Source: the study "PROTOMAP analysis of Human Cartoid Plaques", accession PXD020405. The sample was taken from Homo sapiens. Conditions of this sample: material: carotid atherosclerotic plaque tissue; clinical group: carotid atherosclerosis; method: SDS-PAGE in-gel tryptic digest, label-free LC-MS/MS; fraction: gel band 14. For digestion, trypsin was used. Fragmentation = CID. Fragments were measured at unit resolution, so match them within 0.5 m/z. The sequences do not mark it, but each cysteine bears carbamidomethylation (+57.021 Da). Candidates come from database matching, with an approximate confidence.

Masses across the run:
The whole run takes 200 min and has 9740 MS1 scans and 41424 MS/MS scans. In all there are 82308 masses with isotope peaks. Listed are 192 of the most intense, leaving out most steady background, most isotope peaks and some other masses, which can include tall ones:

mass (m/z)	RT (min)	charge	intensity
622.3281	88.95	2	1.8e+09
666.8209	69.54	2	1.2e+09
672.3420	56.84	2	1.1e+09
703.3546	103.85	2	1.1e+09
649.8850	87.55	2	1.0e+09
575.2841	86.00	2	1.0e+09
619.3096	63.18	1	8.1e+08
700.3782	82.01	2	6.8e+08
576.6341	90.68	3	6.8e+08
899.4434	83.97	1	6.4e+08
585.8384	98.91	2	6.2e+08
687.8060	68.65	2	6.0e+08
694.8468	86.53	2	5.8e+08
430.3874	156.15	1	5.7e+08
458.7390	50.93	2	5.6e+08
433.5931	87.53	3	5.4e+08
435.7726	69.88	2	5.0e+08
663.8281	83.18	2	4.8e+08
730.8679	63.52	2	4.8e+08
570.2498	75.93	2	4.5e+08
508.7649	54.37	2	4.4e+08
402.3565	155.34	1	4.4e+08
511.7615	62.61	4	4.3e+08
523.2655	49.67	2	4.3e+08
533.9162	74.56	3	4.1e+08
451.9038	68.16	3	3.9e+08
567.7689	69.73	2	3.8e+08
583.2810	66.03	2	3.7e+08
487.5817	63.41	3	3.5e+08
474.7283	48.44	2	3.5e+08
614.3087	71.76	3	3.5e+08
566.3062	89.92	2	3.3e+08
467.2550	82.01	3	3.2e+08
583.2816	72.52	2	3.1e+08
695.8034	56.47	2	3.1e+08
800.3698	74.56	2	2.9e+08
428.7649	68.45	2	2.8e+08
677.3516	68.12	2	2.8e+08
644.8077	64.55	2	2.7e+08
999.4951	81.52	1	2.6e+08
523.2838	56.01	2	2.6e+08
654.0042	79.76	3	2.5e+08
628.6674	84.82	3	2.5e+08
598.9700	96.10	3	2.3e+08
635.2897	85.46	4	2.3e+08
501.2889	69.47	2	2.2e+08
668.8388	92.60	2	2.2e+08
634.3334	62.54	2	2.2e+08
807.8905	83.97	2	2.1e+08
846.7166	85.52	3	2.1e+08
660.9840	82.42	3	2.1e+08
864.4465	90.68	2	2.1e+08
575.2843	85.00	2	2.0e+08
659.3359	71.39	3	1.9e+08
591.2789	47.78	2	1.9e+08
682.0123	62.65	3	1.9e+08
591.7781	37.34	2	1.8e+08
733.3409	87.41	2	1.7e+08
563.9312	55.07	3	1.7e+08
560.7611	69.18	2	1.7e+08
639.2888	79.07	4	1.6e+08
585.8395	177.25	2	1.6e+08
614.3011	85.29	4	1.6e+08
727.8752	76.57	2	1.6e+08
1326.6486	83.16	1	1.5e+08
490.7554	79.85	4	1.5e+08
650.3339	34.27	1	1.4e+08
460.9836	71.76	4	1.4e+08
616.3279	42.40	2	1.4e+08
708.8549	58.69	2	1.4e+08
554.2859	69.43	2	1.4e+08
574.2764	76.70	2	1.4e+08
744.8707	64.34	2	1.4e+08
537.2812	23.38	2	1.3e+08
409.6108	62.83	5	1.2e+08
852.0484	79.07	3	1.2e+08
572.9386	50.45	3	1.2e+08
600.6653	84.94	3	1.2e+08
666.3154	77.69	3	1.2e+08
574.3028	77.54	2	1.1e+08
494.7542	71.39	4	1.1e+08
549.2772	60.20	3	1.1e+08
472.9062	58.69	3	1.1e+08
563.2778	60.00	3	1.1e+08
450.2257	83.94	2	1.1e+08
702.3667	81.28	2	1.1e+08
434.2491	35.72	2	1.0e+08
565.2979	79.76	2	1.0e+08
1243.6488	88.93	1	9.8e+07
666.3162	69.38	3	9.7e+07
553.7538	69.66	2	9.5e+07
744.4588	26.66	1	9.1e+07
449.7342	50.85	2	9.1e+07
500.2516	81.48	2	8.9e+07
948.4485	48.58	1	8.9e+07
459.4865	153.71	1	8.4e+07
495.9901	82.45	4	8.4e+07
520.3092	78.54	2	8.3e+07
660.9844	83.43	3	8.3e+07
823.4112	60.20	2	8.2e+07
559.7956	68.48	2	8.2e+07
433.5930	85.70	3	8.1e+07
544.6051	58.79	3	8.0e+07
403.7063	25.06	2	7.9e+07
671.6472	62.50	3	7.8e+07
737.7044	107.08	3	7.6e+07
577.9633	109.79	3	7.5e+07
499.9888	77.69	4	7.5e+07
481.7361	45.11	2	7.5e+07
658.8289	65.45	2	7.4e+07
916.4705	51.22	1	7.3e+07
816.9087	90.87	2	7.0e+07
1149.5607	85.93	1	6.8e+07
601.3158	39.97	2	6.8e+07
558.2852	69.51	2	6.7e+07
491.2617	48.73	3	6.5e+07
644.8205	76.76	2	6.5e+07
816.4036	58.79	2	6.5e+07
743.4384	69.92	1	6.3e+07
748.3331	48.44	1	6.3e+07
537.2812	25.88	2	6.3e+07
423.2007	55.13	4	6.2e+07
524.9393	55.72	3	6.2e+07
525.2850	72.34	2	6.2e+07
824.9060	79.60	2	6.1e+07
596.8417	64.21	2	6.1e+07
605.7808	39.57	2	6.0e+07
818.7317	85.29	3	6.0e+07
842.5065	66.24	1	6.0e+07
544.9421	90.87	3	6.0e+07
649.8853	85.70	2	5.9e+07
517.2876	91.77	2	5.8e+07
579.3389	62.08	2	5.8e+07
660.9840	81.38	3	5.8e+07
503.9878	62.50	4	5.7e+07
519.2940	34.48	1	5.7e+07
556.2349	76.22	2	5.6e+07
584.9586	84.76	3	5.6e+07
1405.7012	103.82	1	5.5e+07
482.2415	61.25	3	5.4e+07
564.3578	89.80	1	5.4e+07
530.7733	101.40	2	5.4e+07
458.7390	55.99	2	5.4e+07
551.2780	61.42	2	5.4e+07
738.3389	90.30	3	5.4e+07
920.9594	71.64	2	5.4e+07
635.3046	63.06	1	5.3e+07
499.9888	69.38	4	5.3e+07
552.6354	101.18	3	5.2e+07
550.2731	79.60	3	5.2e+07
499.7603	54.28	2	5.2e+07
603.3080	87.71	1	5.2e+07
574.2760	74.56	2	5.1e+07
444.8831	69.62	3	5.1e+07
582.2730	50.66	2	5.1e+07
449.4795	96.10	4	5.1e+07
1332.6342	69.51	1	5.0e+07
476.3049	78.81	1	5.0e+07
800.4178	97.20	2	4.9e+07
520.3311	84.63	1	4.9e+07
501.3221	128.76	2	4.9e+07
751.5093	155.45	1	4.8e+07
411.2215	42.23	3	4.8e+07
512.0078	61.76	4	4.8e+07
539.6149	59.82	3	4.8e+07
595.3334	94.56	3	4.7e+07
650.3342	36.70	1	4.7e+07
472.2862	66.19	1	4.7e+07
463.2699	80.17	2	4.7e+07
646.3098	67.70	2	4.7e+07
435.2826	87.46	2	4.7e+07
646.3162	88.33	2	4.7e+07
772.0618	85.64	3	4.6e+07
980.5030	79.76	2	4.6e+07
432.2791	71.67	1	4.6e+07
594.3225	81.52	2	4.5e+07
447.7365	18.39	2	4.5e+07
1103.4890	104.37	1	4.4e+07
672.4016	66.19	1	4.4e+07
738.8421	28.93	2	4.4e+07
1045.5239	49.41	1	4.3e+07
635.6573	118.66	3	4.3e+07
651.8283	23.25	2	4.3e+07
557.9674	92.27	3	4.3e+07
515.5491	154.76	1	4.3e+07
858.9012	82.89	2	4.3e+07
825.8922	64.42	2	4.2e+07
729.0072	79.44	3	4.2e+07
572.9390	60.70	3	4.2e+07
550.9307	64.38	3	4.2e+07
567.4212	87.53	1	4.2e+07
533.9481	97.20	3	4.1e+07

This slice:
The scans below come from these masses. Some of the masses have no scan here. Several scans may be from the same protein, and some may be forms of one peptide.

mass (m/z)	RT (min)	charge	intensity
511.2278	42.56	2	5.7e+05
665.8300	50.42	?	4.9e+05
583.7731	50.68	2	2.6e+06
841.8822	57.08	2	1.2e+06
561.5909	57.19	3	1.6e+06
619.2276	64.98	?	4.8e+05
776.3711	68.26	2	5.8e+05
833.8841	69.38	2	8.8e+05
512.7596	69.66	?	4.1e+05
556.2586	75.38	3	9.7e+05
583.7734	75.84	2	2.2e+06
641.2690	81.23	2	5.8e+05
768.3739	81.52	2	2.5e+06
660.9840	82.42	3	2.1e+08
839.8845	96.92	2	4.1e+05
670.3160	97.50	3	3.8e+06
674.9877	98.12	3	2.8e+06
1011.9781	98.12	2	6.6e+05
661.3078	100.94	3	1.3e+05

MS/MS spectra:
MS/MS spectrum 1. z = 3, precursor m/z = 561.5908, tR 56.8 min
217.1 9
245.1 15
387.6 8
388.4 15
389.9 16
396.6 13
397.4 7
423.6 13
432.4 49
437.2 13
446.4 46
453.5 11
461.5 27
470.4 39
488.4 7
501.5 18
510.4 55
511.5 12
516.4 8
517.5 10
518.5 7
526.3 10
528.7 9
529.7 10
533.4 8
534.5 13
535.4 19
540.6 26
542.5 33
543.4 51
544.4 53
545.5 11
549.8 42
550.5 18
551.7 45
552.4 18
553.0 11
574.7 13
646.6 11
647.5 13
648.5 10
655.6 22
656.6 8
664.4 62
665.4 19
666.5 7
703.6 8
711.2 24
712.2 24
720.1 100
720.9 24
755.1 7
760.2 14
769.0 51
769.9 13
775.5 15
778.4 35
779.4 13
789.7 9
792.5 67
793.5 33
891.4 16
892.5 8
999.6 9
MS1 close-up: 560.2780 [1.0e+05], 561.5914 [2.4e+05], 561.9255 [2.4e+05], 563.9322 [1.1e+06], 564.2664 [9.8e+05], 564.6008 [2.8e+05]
Likeliest peptide: DEEKM[Oxidation]ELQEM[Oxidation]QLK
Assignment confidence: 0.50
Lower-ranked matches: DEEKM[Oxidation]EIQEM[Oxidation]QLK, 0.50
Mass alone cannot separate the I and L versions.
Source protein: Isoform 2 of Tropomyosin beta chain (TPM2, P07951-2) (or a close relative)
Fragment assignments for the first candidate:
720.1 y11++
792.5 y6+
664.4 y5+
510.4 b8++
769.0 b12++
446.4 b7++
778.4 b6+
793.5 y6+ isotope
655.6 y10++
535.4 y4+
665.4 y5+ isotope
501.5 b8-H2O++
891.4 b7+
389.9 b6++
245.1 b2+
775.5 y12-H2O++ or y6-NH3+
388.4 y3+
779.4 b6+ isotope
574.7 b9++
396.6 y6++
453.5 y7++
217.1 a2+
892.5 b7+ isotope

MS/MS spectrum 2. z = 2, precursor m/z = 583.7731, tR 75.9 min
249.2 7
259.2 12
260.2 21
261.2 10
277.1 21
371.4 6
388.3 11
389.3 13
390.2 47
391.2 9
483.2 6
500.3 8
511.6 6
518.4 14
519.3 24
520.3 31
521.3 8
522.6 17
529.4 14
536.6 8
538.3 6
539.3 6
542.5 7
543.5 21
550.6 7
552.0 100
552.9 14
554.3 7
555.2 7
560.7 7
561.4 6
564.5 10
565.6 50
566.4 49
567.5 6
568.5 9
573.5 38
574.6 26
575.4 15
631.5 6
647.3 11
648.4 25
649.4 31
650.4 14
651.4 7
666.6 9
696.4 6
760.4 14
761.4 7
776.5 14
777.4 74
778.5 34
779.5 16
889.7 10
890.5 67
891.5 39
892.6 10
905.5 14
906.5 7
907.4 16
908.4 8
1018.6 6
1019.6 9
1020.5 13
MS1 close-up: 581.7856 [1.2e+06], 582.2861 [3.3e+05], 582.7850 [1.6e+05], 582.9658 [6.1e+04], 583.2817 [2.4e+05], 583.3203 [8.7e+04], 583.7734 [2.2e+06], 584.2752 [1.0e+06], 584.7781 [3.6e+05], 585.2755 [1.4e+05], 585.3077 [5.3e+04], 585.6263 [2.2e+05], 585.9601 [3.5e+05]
Likeliest peptide: M[Oxidation]ELQEMQ[Deamidated]LK
Assignment confidence: 0.80
Lower-ranked matches: none close
Source protein: Isoform 2 of Tropomyosin beta chain (TPM2, P07951-2) (or a close relative), if the peptide is right
Fragment assignments:
777.4 y6+
890.5 y7+
390.2 b3+
891.5 y7+ isotope
778.5 y6+ isotope
520.3 y4+
649.4 y5+
277.1 b2+
260.2 y2+
907.4 b7+
650.4 y5+ isotope
760.4 y6-NH3+ or b6-H2O+
518.4 b4+
1020.5 b8+
389.3 y3+ or y6++
259.2 b2-H2O+
647.3 b5+
1019.6 y8+
391.2 b3+ isotope
521.3 y4+ isotope
908.4 b7+ isotope
500.3 b4-H2O+
249.2 a2+
631.5 y5-H2O+
371.4 y3-H2O+

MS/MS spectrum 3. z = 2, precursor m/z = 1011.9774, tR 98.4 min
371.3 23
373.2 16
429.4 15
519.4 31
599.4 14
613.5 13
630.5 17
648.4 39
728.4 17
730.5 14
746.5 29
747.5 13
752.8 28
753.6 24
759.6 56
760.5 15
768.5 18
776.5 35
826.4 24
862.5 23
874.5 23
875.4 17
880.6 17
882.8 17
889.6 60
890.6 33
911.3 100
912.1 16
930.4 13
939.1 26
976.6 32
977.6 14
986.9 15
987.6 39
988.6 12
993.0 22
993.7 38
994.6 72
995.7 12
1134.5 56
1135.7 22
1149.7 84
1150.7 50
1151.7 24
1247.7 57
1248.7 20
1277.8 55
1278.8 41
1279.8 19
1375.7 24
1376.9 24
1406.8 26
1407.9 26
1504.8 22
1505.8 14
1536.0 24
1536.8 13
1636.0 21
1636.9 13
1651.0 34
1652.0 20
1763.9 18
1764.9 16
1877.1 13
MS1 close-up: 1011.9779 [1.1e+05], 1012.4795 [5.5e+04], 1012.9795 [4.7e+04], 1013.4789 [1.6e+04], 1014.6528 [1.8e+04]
Likeliest peptide: AMK[Acetyl]DEEKMELQEMQLK
Assignment confidence: 0.45
Lower-ranked matches: AMK[Acetyl]DEEKMEIQEMQLK, 0.45
Mass alone cannot separate the I and L versions.
Source protein: Isoform 2 of Tropomyosin beta chain (TPM2, P07951-2) (or a close relative)
Fragment assignments for the first candidate:
911.3 y14++
1149.7 y9+
889.6 y7+
1247.7 b10+
1134.5 b9+
1277.8 y10+
1150.7 y9+ isotope
1278.8 y10+ isotope
648.4 y5+
987.6 b8-H2O+
776.5 y6+
1651.0 y13+
890.6 y7+ isotope
976.6 y15++
519.4 y4+
746.5 b6+
1407.9 y11+ isotope
1406.8 y11+
939.1 b15++
1375.7 b11+
1536.0 y12+
1376.9 b11+ isotope
874.5 b7+
371.3 y3-NH3+
1135.7 b9+ isotope
1504.8 b12+
1248.7 b10+ isotope
1652.0 y13+ isotope
768.5 y12++
1763.9 b14+
630.5 y5-H2O+ or y10-H2O++
875.4 b7+ isotope
728.4 b6-H2O+
373.2 b3+
1764.9 b14+ isotope
1505.8 b12+ isotope
599.4 b5-H2O+
1877.1 b15+
747.5 b6+ isotope
1536.8 y12+ isotope
988.6 b8-H2O+ isotope

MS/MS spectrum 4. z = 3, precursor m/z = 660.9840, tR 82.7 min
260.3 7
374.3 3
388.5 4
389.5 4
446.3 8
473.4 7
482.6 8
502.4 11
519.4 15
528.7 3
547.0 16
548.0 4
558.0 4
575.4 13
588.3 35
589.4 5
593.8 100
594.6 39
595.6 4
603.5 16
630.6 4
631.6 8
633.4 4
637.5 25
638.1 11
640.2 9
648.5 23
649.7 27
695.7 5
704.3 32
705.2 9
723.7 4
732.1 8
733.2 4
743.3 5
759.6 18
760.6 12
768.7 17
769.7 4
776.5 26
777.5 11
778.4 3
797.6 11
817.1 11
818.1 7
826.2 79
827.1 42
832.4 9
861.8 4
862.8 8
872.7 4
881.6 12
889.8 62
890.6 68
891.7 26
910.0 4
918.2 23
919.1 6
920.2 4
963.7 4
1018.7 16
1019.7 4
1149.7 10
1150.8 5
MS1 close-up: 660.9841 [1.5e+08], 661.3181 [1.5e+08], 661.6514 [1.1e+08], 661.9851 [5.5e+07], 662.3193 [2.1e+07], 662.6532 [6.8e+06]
Likeliest peptide: AMKDEEKMELQEMQLK
Assignment confidence: 0.50
Lower-ranked matches: AMKDEEKMEIQEMQLK, 0.50
Mass alone cannot separate the I and L versions.
Source protein: Isoform 2 of Tropomyosin beta chain (TPM2, P07951-2) (or a close relative)
Fragment assignments for the first candidate:
593.8 y14+++
826.2 y13++
889.8 y14++ or y7+
704.3 y11++ or b6+
776.5 y6+
637.5 y15+++
648.5 y5+
918.2 b15++
759.6 y12-H2O++ or y6-NH3+
768.7 y12++
547.0 b9++
603.5 b10++
1018.7 y8+
519.4 y4+
575.4 b5+ or y9++
502.4 y4-NH3+
797.6 b13++
817.1 y13-H2O++
777.5 y6+ isotope
1149.7 y9+
832.4 b7+
482.6 b8++
446.3 b4+
732.1 b12++
260.3 y2+
1150.8 y9+ isotope
388.5 y3+
963.7 b8+
1019.7 y8+ isotope

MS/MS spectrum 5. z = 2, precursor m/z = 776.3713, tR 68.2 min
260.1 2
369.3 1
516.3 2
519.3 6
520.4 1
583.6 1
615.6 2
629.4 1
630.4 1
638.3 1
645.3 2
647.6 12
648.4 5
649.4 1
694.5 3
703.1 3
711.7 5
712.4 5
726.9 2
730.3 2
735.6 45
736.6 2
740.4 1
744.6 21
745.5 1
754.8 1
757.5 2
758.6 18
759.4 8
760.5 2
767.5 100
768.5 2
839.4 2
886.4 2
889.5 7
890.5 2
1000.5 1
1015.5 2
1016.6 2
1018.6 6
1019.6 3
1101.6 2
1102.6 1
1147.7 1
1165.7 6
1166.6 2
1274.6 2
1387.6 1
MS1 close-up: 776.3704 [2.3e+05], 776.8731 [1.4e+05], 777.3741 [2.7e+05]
Likeliest peptide: EEKM[Oxidation]ELQEMQLK
Assignment confidence: 0.50
Lower-ranked matches: EEKM[Oxidation]EIQEMQLK, 0.50
Mass alone cannot separate the I and L versions.
Source protein: Isoform 2 of Tropomyosin beta chain (TPM2, P07951-2) (or a close relative)
Fragment assignments for the first candidate:
767.5 precursor-H2O++
758.6 y6-H2O+ or b6-H2O+
647.6 y10++
889.5 y7+
1018.6 y8+
1165.7 y9+
519.3 y4+
648.4 y5+
1019.6 y8+ isotope
703.1 y11-H2O++
1166.6 y9+ isotope
1015.5 b8-H2O+
890.5 y7+ isotope
1274.6 b10-H2O+
520.4 y4+ isotope
649.4 y5+ isotope

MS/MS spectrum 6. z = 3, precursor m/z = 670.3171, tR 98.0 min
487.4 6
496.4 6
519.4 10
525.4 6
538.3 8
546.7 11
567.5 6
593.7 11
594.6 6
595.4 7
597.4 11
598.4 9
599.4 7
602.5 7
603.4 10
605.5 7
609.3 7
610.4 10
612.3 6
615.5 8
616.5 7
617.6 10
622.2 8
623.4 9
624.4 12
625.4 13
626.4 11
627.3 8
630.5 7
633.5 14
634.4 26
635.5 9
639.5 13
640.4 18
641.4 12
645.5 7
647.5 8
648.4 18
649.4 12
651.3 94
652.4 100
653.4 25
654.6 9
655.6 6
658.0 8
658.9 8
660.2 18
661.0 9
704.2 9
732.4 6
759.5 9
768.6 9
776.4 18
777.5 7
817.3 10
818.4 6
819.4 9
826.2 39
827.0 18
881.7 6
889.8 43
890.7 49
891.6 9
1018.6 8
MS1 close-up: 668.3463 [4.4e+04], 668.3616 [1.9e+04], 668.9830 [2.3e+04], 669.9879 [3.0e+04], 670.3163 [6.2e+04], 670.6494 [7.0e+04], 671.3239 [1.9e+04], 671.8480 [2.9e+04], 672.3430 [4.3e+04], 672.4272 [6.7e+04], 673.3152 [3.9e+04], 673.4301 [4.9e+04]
Likeliest peptide: [Formyl]-AMKDEEKMELQEMQLK
Assignment confidence: 0.40
Lower-ranked matches: [Formyl]-AMKDEEKMEIQEMQLK, 0.40
Mass alone cannot separate the I and L versions.
Source protein: Isoform 2 of Tropomyosin beta chain (TPM2, P07951-2) (or a close relative), if the peptide is right
Fragment assignments for the first candidate:
889.8 y7+ or y14++
826.2 y13++
648.4 y5+
776.4 y6+
639.5 y10++
603.4 b5+
617.6 b10++
519.4 y4+
768.6 y12++
704.2 y11++
759.5 y6-NH3+ or y12-H2O++
1018.6 y8+
777.5 y6+ isotope
496.4 b8++
732.4 b6+

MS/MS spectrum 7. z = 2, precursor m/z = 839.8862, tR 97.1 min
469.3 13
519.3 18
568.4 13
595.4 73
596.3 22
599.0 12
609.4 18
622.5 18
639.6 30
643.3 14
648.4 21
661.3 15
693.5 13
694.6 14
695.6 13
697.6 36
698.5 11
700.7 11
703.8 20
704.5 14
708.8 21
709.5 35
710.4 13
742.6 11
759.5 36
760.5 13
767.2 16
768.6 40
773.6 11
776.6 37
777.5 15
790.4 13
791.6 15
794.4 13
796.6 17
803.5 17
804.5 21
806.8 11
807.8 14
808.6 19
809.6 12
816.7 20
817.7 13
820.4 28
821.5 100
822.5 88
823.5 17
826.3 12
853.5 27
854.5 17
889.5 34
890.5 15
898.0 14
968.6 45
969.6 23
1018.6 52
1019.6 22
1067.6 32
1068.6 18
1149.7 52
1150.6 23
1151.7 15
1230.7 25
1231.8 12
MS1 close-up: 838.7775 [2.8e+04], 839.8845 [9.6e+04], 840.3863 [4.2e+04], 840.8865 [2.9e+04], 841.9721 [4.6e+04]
Likeliest peptide: [Formyl]-DEEKMELQEMQLK
Assignment confidence: 0.40
Lower-ranked matches: [Formyl]-DEEKMEIQEMQLK, 0.40
Mass alone cannot separate the I and L versions.
Source protein: Isoform 2 of Tropomyosin beta chain (TPM2, P07951-2) (or a close relative)
Fragment assignments for the first candidate:
1149.7 y9+
1018.6 y8+
768.6 y12++
776.6 y6+
889.5 y7+
639.6 y10++
1150.6 y9+ isotope
1019.6 y8+ isotope
648.4 y5+
519.3 y4+
777.5 y6+ isotope
890.5 y7+ isotope
661.3 b5+
643.3 b5-H2O+
790.4 b6+

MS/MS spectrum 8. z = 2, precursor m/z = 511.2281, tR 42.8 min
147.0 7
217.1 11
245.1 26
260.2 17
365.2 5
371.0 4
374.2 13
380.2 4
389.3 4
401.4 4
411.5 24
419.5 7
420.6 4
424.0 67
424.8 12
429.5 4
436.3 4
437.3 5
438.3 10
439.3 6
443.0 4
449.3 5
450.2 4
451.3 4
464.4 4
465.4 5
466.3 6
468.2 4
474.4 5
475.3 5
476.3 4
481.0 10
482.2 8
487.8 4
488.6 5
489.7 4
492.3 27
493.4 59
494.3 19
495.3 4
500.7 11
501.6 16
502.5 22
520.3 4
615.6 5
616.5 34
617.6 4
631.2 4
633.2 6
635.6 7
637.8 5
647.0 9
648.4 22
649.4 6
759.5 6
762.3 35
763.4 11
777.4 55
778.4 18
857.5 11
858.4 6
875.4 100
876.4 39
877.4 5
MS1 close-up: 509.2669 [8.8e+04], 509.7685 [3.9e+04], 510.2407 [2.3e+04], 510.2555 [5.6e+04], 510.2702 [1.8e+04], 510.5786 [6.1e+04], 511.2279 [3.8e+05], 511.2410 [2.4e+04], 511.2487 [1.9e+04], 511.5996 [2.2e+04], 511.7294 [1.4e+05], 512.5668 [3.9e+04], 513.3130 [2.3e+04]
Likeliest peptide: DEEKMELQ
Assignment confidence: 0.50
Lower-ranked matches: DEEKMEIQ, 0.50
Mass alone cannot separate the I and L versions.
Source protein: Isoform 2 of Tropomyosin beta chain (TPM2, P07951-2) (or a close relative)
Fragment assignments for the first candidate:
875.4 b7+
777.4 y6+
876.4 b7+ isotope
762.3 b6+
245.1 b2+
502.5 precursor-H2O++
648.4 y5+
778.4 y6+ isotope
260.2 y2+
374.2 b3+
217.1 a2+
763.4 b6+ isotope
857.5 b7-H2O+
438.3 b7++
147.0 y1+
649.4 y5+ isotope
633.2 b5+
759.5 y6-H2O+
520.3 y4+

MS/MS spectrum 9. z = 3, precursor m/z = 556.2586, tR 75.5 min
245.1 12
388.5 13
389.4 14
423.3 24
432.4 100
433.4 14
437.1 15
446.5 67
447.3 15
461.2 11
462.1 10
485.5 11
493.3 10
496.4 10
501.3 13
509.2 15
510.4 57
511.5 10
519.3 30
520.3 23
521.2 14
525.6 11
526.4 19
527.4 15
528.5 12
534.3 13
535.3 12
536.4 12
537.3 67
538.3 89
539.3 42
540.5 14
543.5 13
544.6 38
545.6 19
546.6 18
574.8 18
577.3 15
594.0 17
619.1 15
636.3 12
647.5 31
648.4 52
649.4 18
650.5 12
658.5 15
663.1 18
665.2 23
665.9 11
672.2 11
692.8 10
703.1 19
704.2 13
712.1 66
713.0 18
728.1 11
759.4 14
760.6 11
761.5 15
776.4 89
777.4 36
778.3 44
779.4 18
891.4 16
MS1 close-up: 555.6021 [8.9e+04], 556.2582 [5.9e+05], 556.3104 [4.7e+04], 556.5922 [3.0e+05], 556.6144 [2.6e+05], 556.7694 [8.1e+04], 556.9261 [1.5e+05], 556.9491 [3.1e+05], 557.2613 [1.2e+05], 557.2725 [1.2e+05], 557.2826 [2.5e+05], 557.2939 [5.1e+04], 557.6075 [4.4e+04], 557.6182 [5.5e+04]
Likeliest peptide: DEEKM[Oxidation]ELQEMQLK
Assignment confidence: 0.50
Lower-ranked matches: DEEKM[Oxidation]EIQEMQLK, 0.50
Mass alone cannot separate the I and L versions.
Source protein: Isoform 2 of Tropomyosin beta chain (TPM2, P07951-2) (or a close relative)
Fragment assignments for the first candidate:
776.4 y6+ or y12++
446.5 b7++
712.1 y11++
648.4 y5+
778.3 b6+
647.5 y10++
519.3 y4+
779.4 b6+ isotope
891.4 b7+
245.1 b2+

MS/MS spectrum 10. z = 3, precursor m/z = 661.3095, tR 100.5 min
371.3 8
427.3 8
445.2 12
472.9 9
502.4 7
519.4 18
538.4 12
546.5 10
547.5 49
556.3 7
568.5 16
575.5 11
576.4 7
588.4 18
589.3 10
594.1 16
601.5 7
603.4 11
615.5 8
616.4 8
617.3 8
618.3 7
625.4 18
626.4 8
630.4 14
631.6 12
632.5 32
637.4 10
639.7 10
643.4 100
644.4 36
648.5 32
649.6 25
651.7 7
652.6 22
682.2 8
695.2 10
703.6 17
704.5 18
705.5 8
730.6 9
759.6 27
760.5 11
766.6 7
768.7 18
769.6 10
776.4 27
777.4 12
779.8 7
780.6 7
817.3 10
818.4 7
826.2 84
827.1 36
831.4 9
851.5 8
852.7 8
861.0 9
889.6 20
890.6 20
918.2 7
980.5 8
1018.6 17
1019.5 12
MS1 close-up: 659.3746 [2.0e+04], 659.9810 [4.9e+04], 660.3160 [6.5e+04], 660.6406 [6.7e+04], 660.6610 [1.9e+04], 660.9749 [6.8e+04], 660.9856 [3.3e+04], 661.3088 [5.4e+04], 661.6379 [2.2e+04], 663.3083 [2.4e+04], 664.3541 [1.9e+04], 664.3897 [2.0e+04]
Likeliest peptide: AMKDEEKMELQ[Deamidated]EMQLK
Assignment confidence: 0.15
Lower-ranked matches: AMKDEEKMEIQ[Deamidated]EMQLK, 0.15; AMKDEEKMELQEMQLK at M+1, 0.10
Source protein: Isoform 2 of Tropomyosin beta chain (TPM2, P07951-2) (or a close relative), if the peptide is right
Fragment assignments for the first candidate:
826.2 y13++
648.5 y5+
704.5 y11++
519.4 y4+
630.4 y5-H2O+
777.4 y6+
603.4 b10++
371.3 y3-NH3+
502.4 y4-NH3+

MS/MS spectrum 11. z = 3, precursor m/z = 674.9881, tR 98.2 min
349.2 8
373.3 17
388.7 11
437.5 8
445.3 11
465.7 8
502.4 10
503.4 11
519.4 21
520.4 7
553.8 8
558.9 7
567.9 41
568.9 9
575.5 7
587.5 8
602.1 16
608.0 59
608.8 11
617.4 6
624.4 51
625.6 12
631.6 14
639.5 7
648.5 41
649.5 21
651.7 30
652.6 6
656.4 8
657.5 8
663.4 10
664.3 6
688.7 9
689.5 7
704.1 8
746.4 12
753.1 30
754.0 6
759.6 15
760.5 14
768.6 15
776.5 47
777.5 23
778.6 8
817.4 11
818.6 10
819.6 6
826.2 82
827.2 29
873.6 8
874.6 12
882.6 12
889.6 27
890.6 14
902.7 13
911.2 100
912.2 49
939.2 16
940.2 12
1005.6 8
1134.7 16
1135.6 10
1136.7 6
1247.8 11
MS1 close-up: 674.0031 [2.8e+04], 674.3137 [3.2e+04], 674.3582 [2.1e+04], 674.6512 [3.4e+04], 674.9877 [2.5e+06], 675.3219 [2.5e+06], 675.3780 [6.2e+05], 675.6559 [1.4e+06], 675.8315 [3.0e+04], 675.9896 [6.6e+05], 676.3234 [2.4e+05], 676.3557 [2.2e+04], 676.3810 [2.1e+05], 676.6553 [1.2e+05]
Likeliest peptide: AMK[Acetyl]DEEKMELQEMQLK
Assignment confidence: 0.45
Lower-ranked matches: AMK[Acetyl]DEEKMEIQEMQLK, 0.45
Mass alone cannot separate the I and L versions.
Source protein: Isoform 2 of Tropomyosin beta chain (TPM2, P07951-2) (or a close relative)
Fragment assignments for the first candidate:
911.2 y14++
826.2 y13++
608.0 y14+++
624.4 b10++
776.5 y6+
648.5 y5+
567.9 b9++
753.1 b12++
651.7 y15+++
889.6 y7+
777.5 y6+ isotope
519.4 y4+
649.5 y5+ isotope
373.3 b3+
1134.7 b9+
939.2 b15++
768.6 y12++
890.6 y7+ isotope
746.4 b6+
882.6 b14++
874.6 b7+
445.3 y7++
503.4 b8++
1135.6 b9+ isotope
502.4 y4-NH3+ or b12+++
688.7 b11++
873.6 b14-H2O++
1005.6 b8+
704.1 y11++
639.5 y10++
520.4 y4+ isotope
575.5 y9++
558.9 b9-H2O++
617.4 b5+

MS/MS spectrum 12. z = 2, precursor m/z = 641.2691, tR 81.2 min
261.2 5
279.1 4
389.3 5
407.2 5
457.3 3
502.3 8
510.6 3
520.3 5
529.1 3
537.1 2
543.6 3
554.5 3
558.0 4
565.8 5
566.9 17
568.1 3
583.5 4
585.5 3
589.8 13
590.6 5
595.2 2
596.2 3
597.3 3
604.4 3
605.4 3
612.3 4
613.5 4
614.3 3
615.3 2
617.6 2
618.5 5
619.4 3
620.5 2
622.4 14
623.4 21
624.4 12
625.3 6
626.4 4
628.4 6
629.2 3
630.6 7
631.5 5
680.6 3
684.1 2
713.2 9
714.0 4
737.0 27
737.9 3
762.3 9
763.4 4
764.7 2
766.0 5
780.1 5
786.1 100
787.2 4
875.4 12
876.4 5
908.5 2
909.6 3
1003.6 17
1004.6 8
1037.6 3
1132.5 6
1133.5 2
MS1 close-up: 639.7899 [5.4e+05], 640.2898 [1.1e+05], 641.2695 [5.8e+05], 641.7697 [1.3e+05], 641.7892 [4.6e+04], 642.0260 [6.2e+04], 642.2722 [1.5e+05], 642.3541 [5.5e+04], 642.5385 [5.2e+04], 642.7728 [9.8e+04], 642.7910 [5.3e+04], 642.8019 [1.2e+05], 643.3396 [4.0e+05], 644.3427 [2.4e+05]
Likeliest peptide: DEEKMELQEM
Assignment confidence: 0.50
Lower-ranked matches: DEEKMEIQEM, 0.50
Mass alone cannot separate the I and L versions.
Source protein: Isoform 2 of Tropomyosin beta chain (TPM2, P07951-2) (or a close relative)
Fragment assignments for the first candidate:
566.9 b9++
1003.6 b8+
875.4 b7+
762.3 b6+
1004.6 b8+ isotope
1132.5 b9+
261.2 y2-H2O+
520.3 y4+
876.4 b7+ isotope
407.2 y3+
389.3 y3-H2O+
279.1 y2+
1037.6 y8+
1133.5 b9+ isotope
908.5 y7+

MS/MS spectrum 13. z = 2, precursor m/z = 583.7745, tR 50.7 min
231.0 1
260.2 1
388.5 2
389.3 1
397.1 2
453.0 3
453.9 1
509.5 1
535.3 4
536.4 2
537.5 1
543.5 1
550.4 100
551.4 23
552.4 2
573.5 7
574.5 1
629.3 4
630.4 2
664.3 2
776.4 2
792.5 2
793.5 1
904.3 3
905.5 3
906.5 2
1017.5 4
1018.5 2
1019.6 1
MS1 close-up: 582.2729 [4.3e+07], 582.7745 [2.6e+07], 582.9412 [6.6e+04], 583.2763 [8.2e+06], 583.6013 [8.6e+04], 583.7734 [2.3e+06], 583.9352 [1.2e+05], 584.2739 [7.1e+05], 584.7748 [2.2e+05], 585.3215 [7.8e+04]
Likeliest peptide: MELQ[Deamidated]EM[Oxidation]QLK
Assignment confidence: 0.60
Lower-ranked matches: MELQEM[Oxidation]Q[Deamidated]LK, 0.15; MEIQEM[Oxidation]Q[Deamidated]LK, 0.15
Source protein: Isoform 2 of Tropomyosin beta chain (TPM2, P07951-2) (or a close relative)
Fragment assignments for the first candidate:
535.3 y4+
1017.5 y8-H2O+
664.3 y5+

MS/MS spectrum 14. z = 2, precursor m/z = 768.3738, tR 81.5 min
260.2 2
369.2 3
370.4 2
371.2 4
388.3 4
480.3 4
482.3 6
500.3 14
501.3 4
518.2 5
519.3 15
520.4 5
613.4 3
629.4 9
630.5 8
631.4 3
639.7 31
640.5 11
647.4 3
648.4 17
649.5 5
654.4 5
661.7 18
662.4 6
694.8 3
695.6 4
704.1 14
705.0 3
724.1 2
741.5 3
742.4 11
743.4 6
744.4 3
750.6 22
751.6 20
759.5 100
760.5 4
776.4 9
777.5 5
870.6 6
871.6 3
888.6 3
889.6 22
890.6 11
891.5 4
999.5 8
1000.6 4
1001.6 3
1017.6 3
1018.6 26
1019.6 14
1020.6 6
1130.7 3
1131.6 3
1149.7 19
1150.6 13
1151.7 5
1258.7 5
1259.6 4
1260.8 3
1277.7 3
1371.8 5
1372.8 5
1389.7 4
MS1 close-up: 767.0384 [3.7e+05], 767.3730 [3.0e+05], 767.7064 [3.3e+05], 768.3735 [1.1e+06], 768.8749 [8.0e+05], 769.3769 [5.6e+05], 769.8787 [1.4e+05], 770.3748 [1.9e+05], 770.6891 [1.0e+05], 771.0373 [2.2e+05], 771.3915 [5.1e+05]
Likeliest peptide: EEKMELQEMQLK
Assignment confidence: 0.50
Lower-ranked matches: EEKMEIQEMQLK, 0.50
Mass alone cannot separate the I and L versions.
Source protein: Isoform 2 of Tropomyosin beta chain (TPM2, P07951-2) (or a close relative)
Fragment assignments for the first candidate:
759.5 precursor-H2O++
639.7 y10++
1018.6 y8+
889.6 y7+
1149.7 y9+
648.4 y5+
519.3 y4+
1019.6 y8+ isotope
704.1 y11++
500.3 b4-H2O+
1150.6 y9+ isotope
742.4 b6-H2O+
890.6 y7+ isotope
776.4 y6+
629.4 b5-H2O+
999.5 b8-H2O+
870.6 b7-H2O+
518.2 b4+
649.5 y5+ isotope
777.5 y6+ isotope
520.4 y4+ isotope
1258.7 b10-H2O+
1371.8 b11-H2O+
388.3 y3+
371.2 y3-NH3+
369.2 b3-H2O+
1130.7 b9-H2O+
888.6 b7+
871.6 b7-H2O+ isotope
647.4 b5+
1277.7 y10+
1017.6 b8+
260.2 y2+

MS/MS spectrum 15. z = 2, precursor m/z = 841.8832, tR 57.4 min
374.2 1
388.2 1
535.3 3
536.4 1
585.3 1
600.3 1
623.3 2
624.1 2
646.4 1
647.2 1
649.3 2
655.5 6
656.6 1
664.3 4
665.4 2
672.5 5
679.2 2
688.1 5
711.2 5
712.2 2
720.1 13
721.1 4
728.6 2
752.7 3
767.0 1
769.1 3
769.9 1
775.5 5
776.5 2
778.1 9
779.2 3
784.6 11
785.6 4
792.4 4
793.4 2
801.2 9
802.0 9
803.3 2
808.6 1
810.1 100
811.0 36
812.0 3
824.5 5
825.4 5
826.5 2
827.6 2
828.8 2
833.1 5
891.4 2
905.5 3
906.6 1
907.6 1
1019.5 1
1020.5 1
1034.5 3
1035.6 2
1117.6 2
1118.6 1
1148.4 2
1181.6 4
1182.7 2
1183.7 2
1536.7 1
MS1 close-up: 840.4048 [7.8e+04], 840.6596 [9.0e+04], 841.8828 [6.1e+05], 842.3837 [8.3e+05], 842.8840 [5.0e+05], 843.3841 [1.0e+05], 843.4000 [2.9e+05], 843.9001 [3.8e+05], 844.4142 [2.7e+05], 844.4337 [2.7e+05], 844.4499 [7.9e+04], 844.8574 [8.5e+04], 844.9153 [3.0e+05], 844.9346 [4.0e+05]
Likeliest peptide: DEEKM[Oxidation]ELQEM[Oxidation]QLK
Assignment confidence: 0.50
Lower-ranked matches: DEEKM[Oxidation]EIQEM[Oxidation]QLK, 0.50
Mass alone cannot separate the I and L versions.
Source protein: Isoform 2 of Tropomyosin beta chain (TPM2, P07951-2) (or a close relative)
Fragment assignments for the first candidate:
720.1 y11++
784.6 y12++
778.1 b6+
655.5 y10++
664.3 y5+
1181.6 y9+
792.4 y6+
1034.5 y8+
779.2 b6+ isotope
905.5 y7+
535.3 y4+
1182.7 y9+ isotope
1148.4 b9+
1035.6 y8+ isotope
649.3 b5+
891.4 b7+
665.4 y5+ isotope
906.6 y7+ isotope
388.2 y3+

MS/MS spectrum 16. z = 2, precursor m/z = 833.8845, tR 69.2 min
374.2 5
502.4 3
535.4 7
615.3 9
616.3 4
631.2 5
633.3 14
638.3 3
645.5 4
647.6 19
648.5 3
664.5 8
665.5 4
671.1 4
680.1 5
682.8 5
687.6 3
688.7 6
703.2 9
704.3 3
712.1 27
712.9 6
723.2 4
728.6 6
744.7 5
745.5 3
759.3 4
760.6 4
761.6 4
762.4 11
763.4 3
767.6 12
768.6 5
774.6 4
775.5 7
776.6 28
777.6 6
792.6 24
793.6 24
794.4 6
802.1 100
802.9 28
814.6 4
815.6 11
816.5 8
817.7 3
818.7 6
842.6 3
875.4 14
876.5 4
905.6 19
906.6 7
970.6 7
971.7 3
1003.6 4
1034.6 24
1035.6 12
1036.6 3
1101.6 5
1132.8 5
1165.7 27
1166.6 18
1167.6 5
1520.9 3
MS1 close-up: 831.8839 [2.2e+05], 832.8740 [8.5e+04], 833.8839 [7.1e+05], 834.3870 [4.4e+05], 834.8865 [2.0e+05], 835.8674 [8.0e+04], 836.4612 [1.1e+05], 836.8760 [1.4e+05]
Likeliest peptide: DEEKMELQEM[Oxidation]QLK
Assignment confidence: 0.50
Lower-ranked matches: DEEKMEIQEM[Oxidation]QLK, 0.50
Mass alone cannot separate the I and L versions.
Source protein: Isoform 2 of Tropomyosin beta chain (TPM2, P07951-2) (or a close relative)
Fragment assignments for the first candidate:
776.6 y12++
1165.7 y9+
712.1 y11++
1034.6 y8+
792.6 y6+
905.6 y7+
647.6 y10++
1166.6 y9+ isotope
633.3 b5+
875.4 b7+
767.6 y12-H2O++
1035.6 y8+ isotope
762.4 b6+
615.3 b5-H2O+
703.2 y11-H2O++
664.5 y5+
535.4 y4+
775.5 y6-NH3+
906.6 y7+ isotope
374.2 b3+
876.5 b7+ isotope
665.5 y5+ isotope
1003.6 b8+
763.4 b6+ isotope
502.4 b4+
1520.9 b12+

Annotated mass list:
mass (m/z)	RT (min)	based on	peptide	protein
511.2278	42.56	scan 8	DEEKMELQ (I or L uncertain)	TPM2 (or a close relative)
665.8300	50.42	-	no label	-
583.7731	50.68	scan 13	MELQ[Deamidated]EM[Oxidation]QLK (site uncertain)	TPM2 (or a close relative)
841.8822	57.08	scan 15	DEEKM[Oxidation]ELQEM[Oxidation]QLK (I or L uncertain)	TPM2 (or a close relative)
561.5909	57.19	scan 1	DEEKM[Oxidation]ELQEM[Oxidation]QLK (I or L uncertain)	TPM2 (or a close relative)
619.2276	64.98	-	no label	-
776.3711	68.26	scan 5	EEKM[Oxidation]ELQEMQLK (I or L uncertain)	TPM2 (or a close relative)
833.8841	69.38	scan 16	DEEKMELQEM[Oxidation]QLK (I or L uncertain)	TPM2 (or a close relative)
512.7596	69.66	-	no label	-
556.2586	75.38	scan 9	DEEKM[Oxidation]ELQEMQLK (I or L uncertain)	TPM2 (or a close relative)
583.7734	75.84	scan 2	M[Oxidation]ELQEMQ[Deamidated]LK (uncertain)	TPM2 (or a close relative), if the peptide is right
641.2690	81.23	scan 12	DEEKMELQEM (I or L uncertain)	TPM2 (or a close relative)
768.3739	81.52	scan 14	EEKMELQEMQLK (I or L uncertain)	TPM2 (or a close relative)
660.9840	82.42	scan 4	AMKDEEKMELQEMQLK (I or L uncertain)	TPM2 (or a close relative)
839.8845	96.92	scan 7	[Formyl]-DEEKMELQEMQLK (I or L uncertain)	TPM2 (or a close relative)
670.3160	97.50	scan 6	[Formyl]-AMKDEEKMELQEMQLK (only a guess)	TPM2 (or a close relative), if the peptide is right
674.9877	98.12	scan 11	AMK[Acetyl]DEEKMELQEMQLK (I or L uncertain)	TPM2 (or a close relative)
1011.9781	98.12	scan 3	AMK[Acetyl]DEEKMELQEMQLK (I or L uncertain)	TPM2 (or a close relative)
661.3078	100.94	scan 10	AMKDEEKMELQ[Deamidated]EMQLK (only a guess)	TPM2 (or a close relative), if the peptide is right

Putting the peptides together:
- Scans 1, 3, 4, 5, 7, 8, 9, 11, 12, 13, 14, 15 and 16: 6 peptides of Isoform 2 of Tropomyosin beta chain (TPM2, P07951-2). These scans cover residues 134-149 of its 284 residues. Each could also come from a close relative. Scans 2, 6 and 10 may belong here too.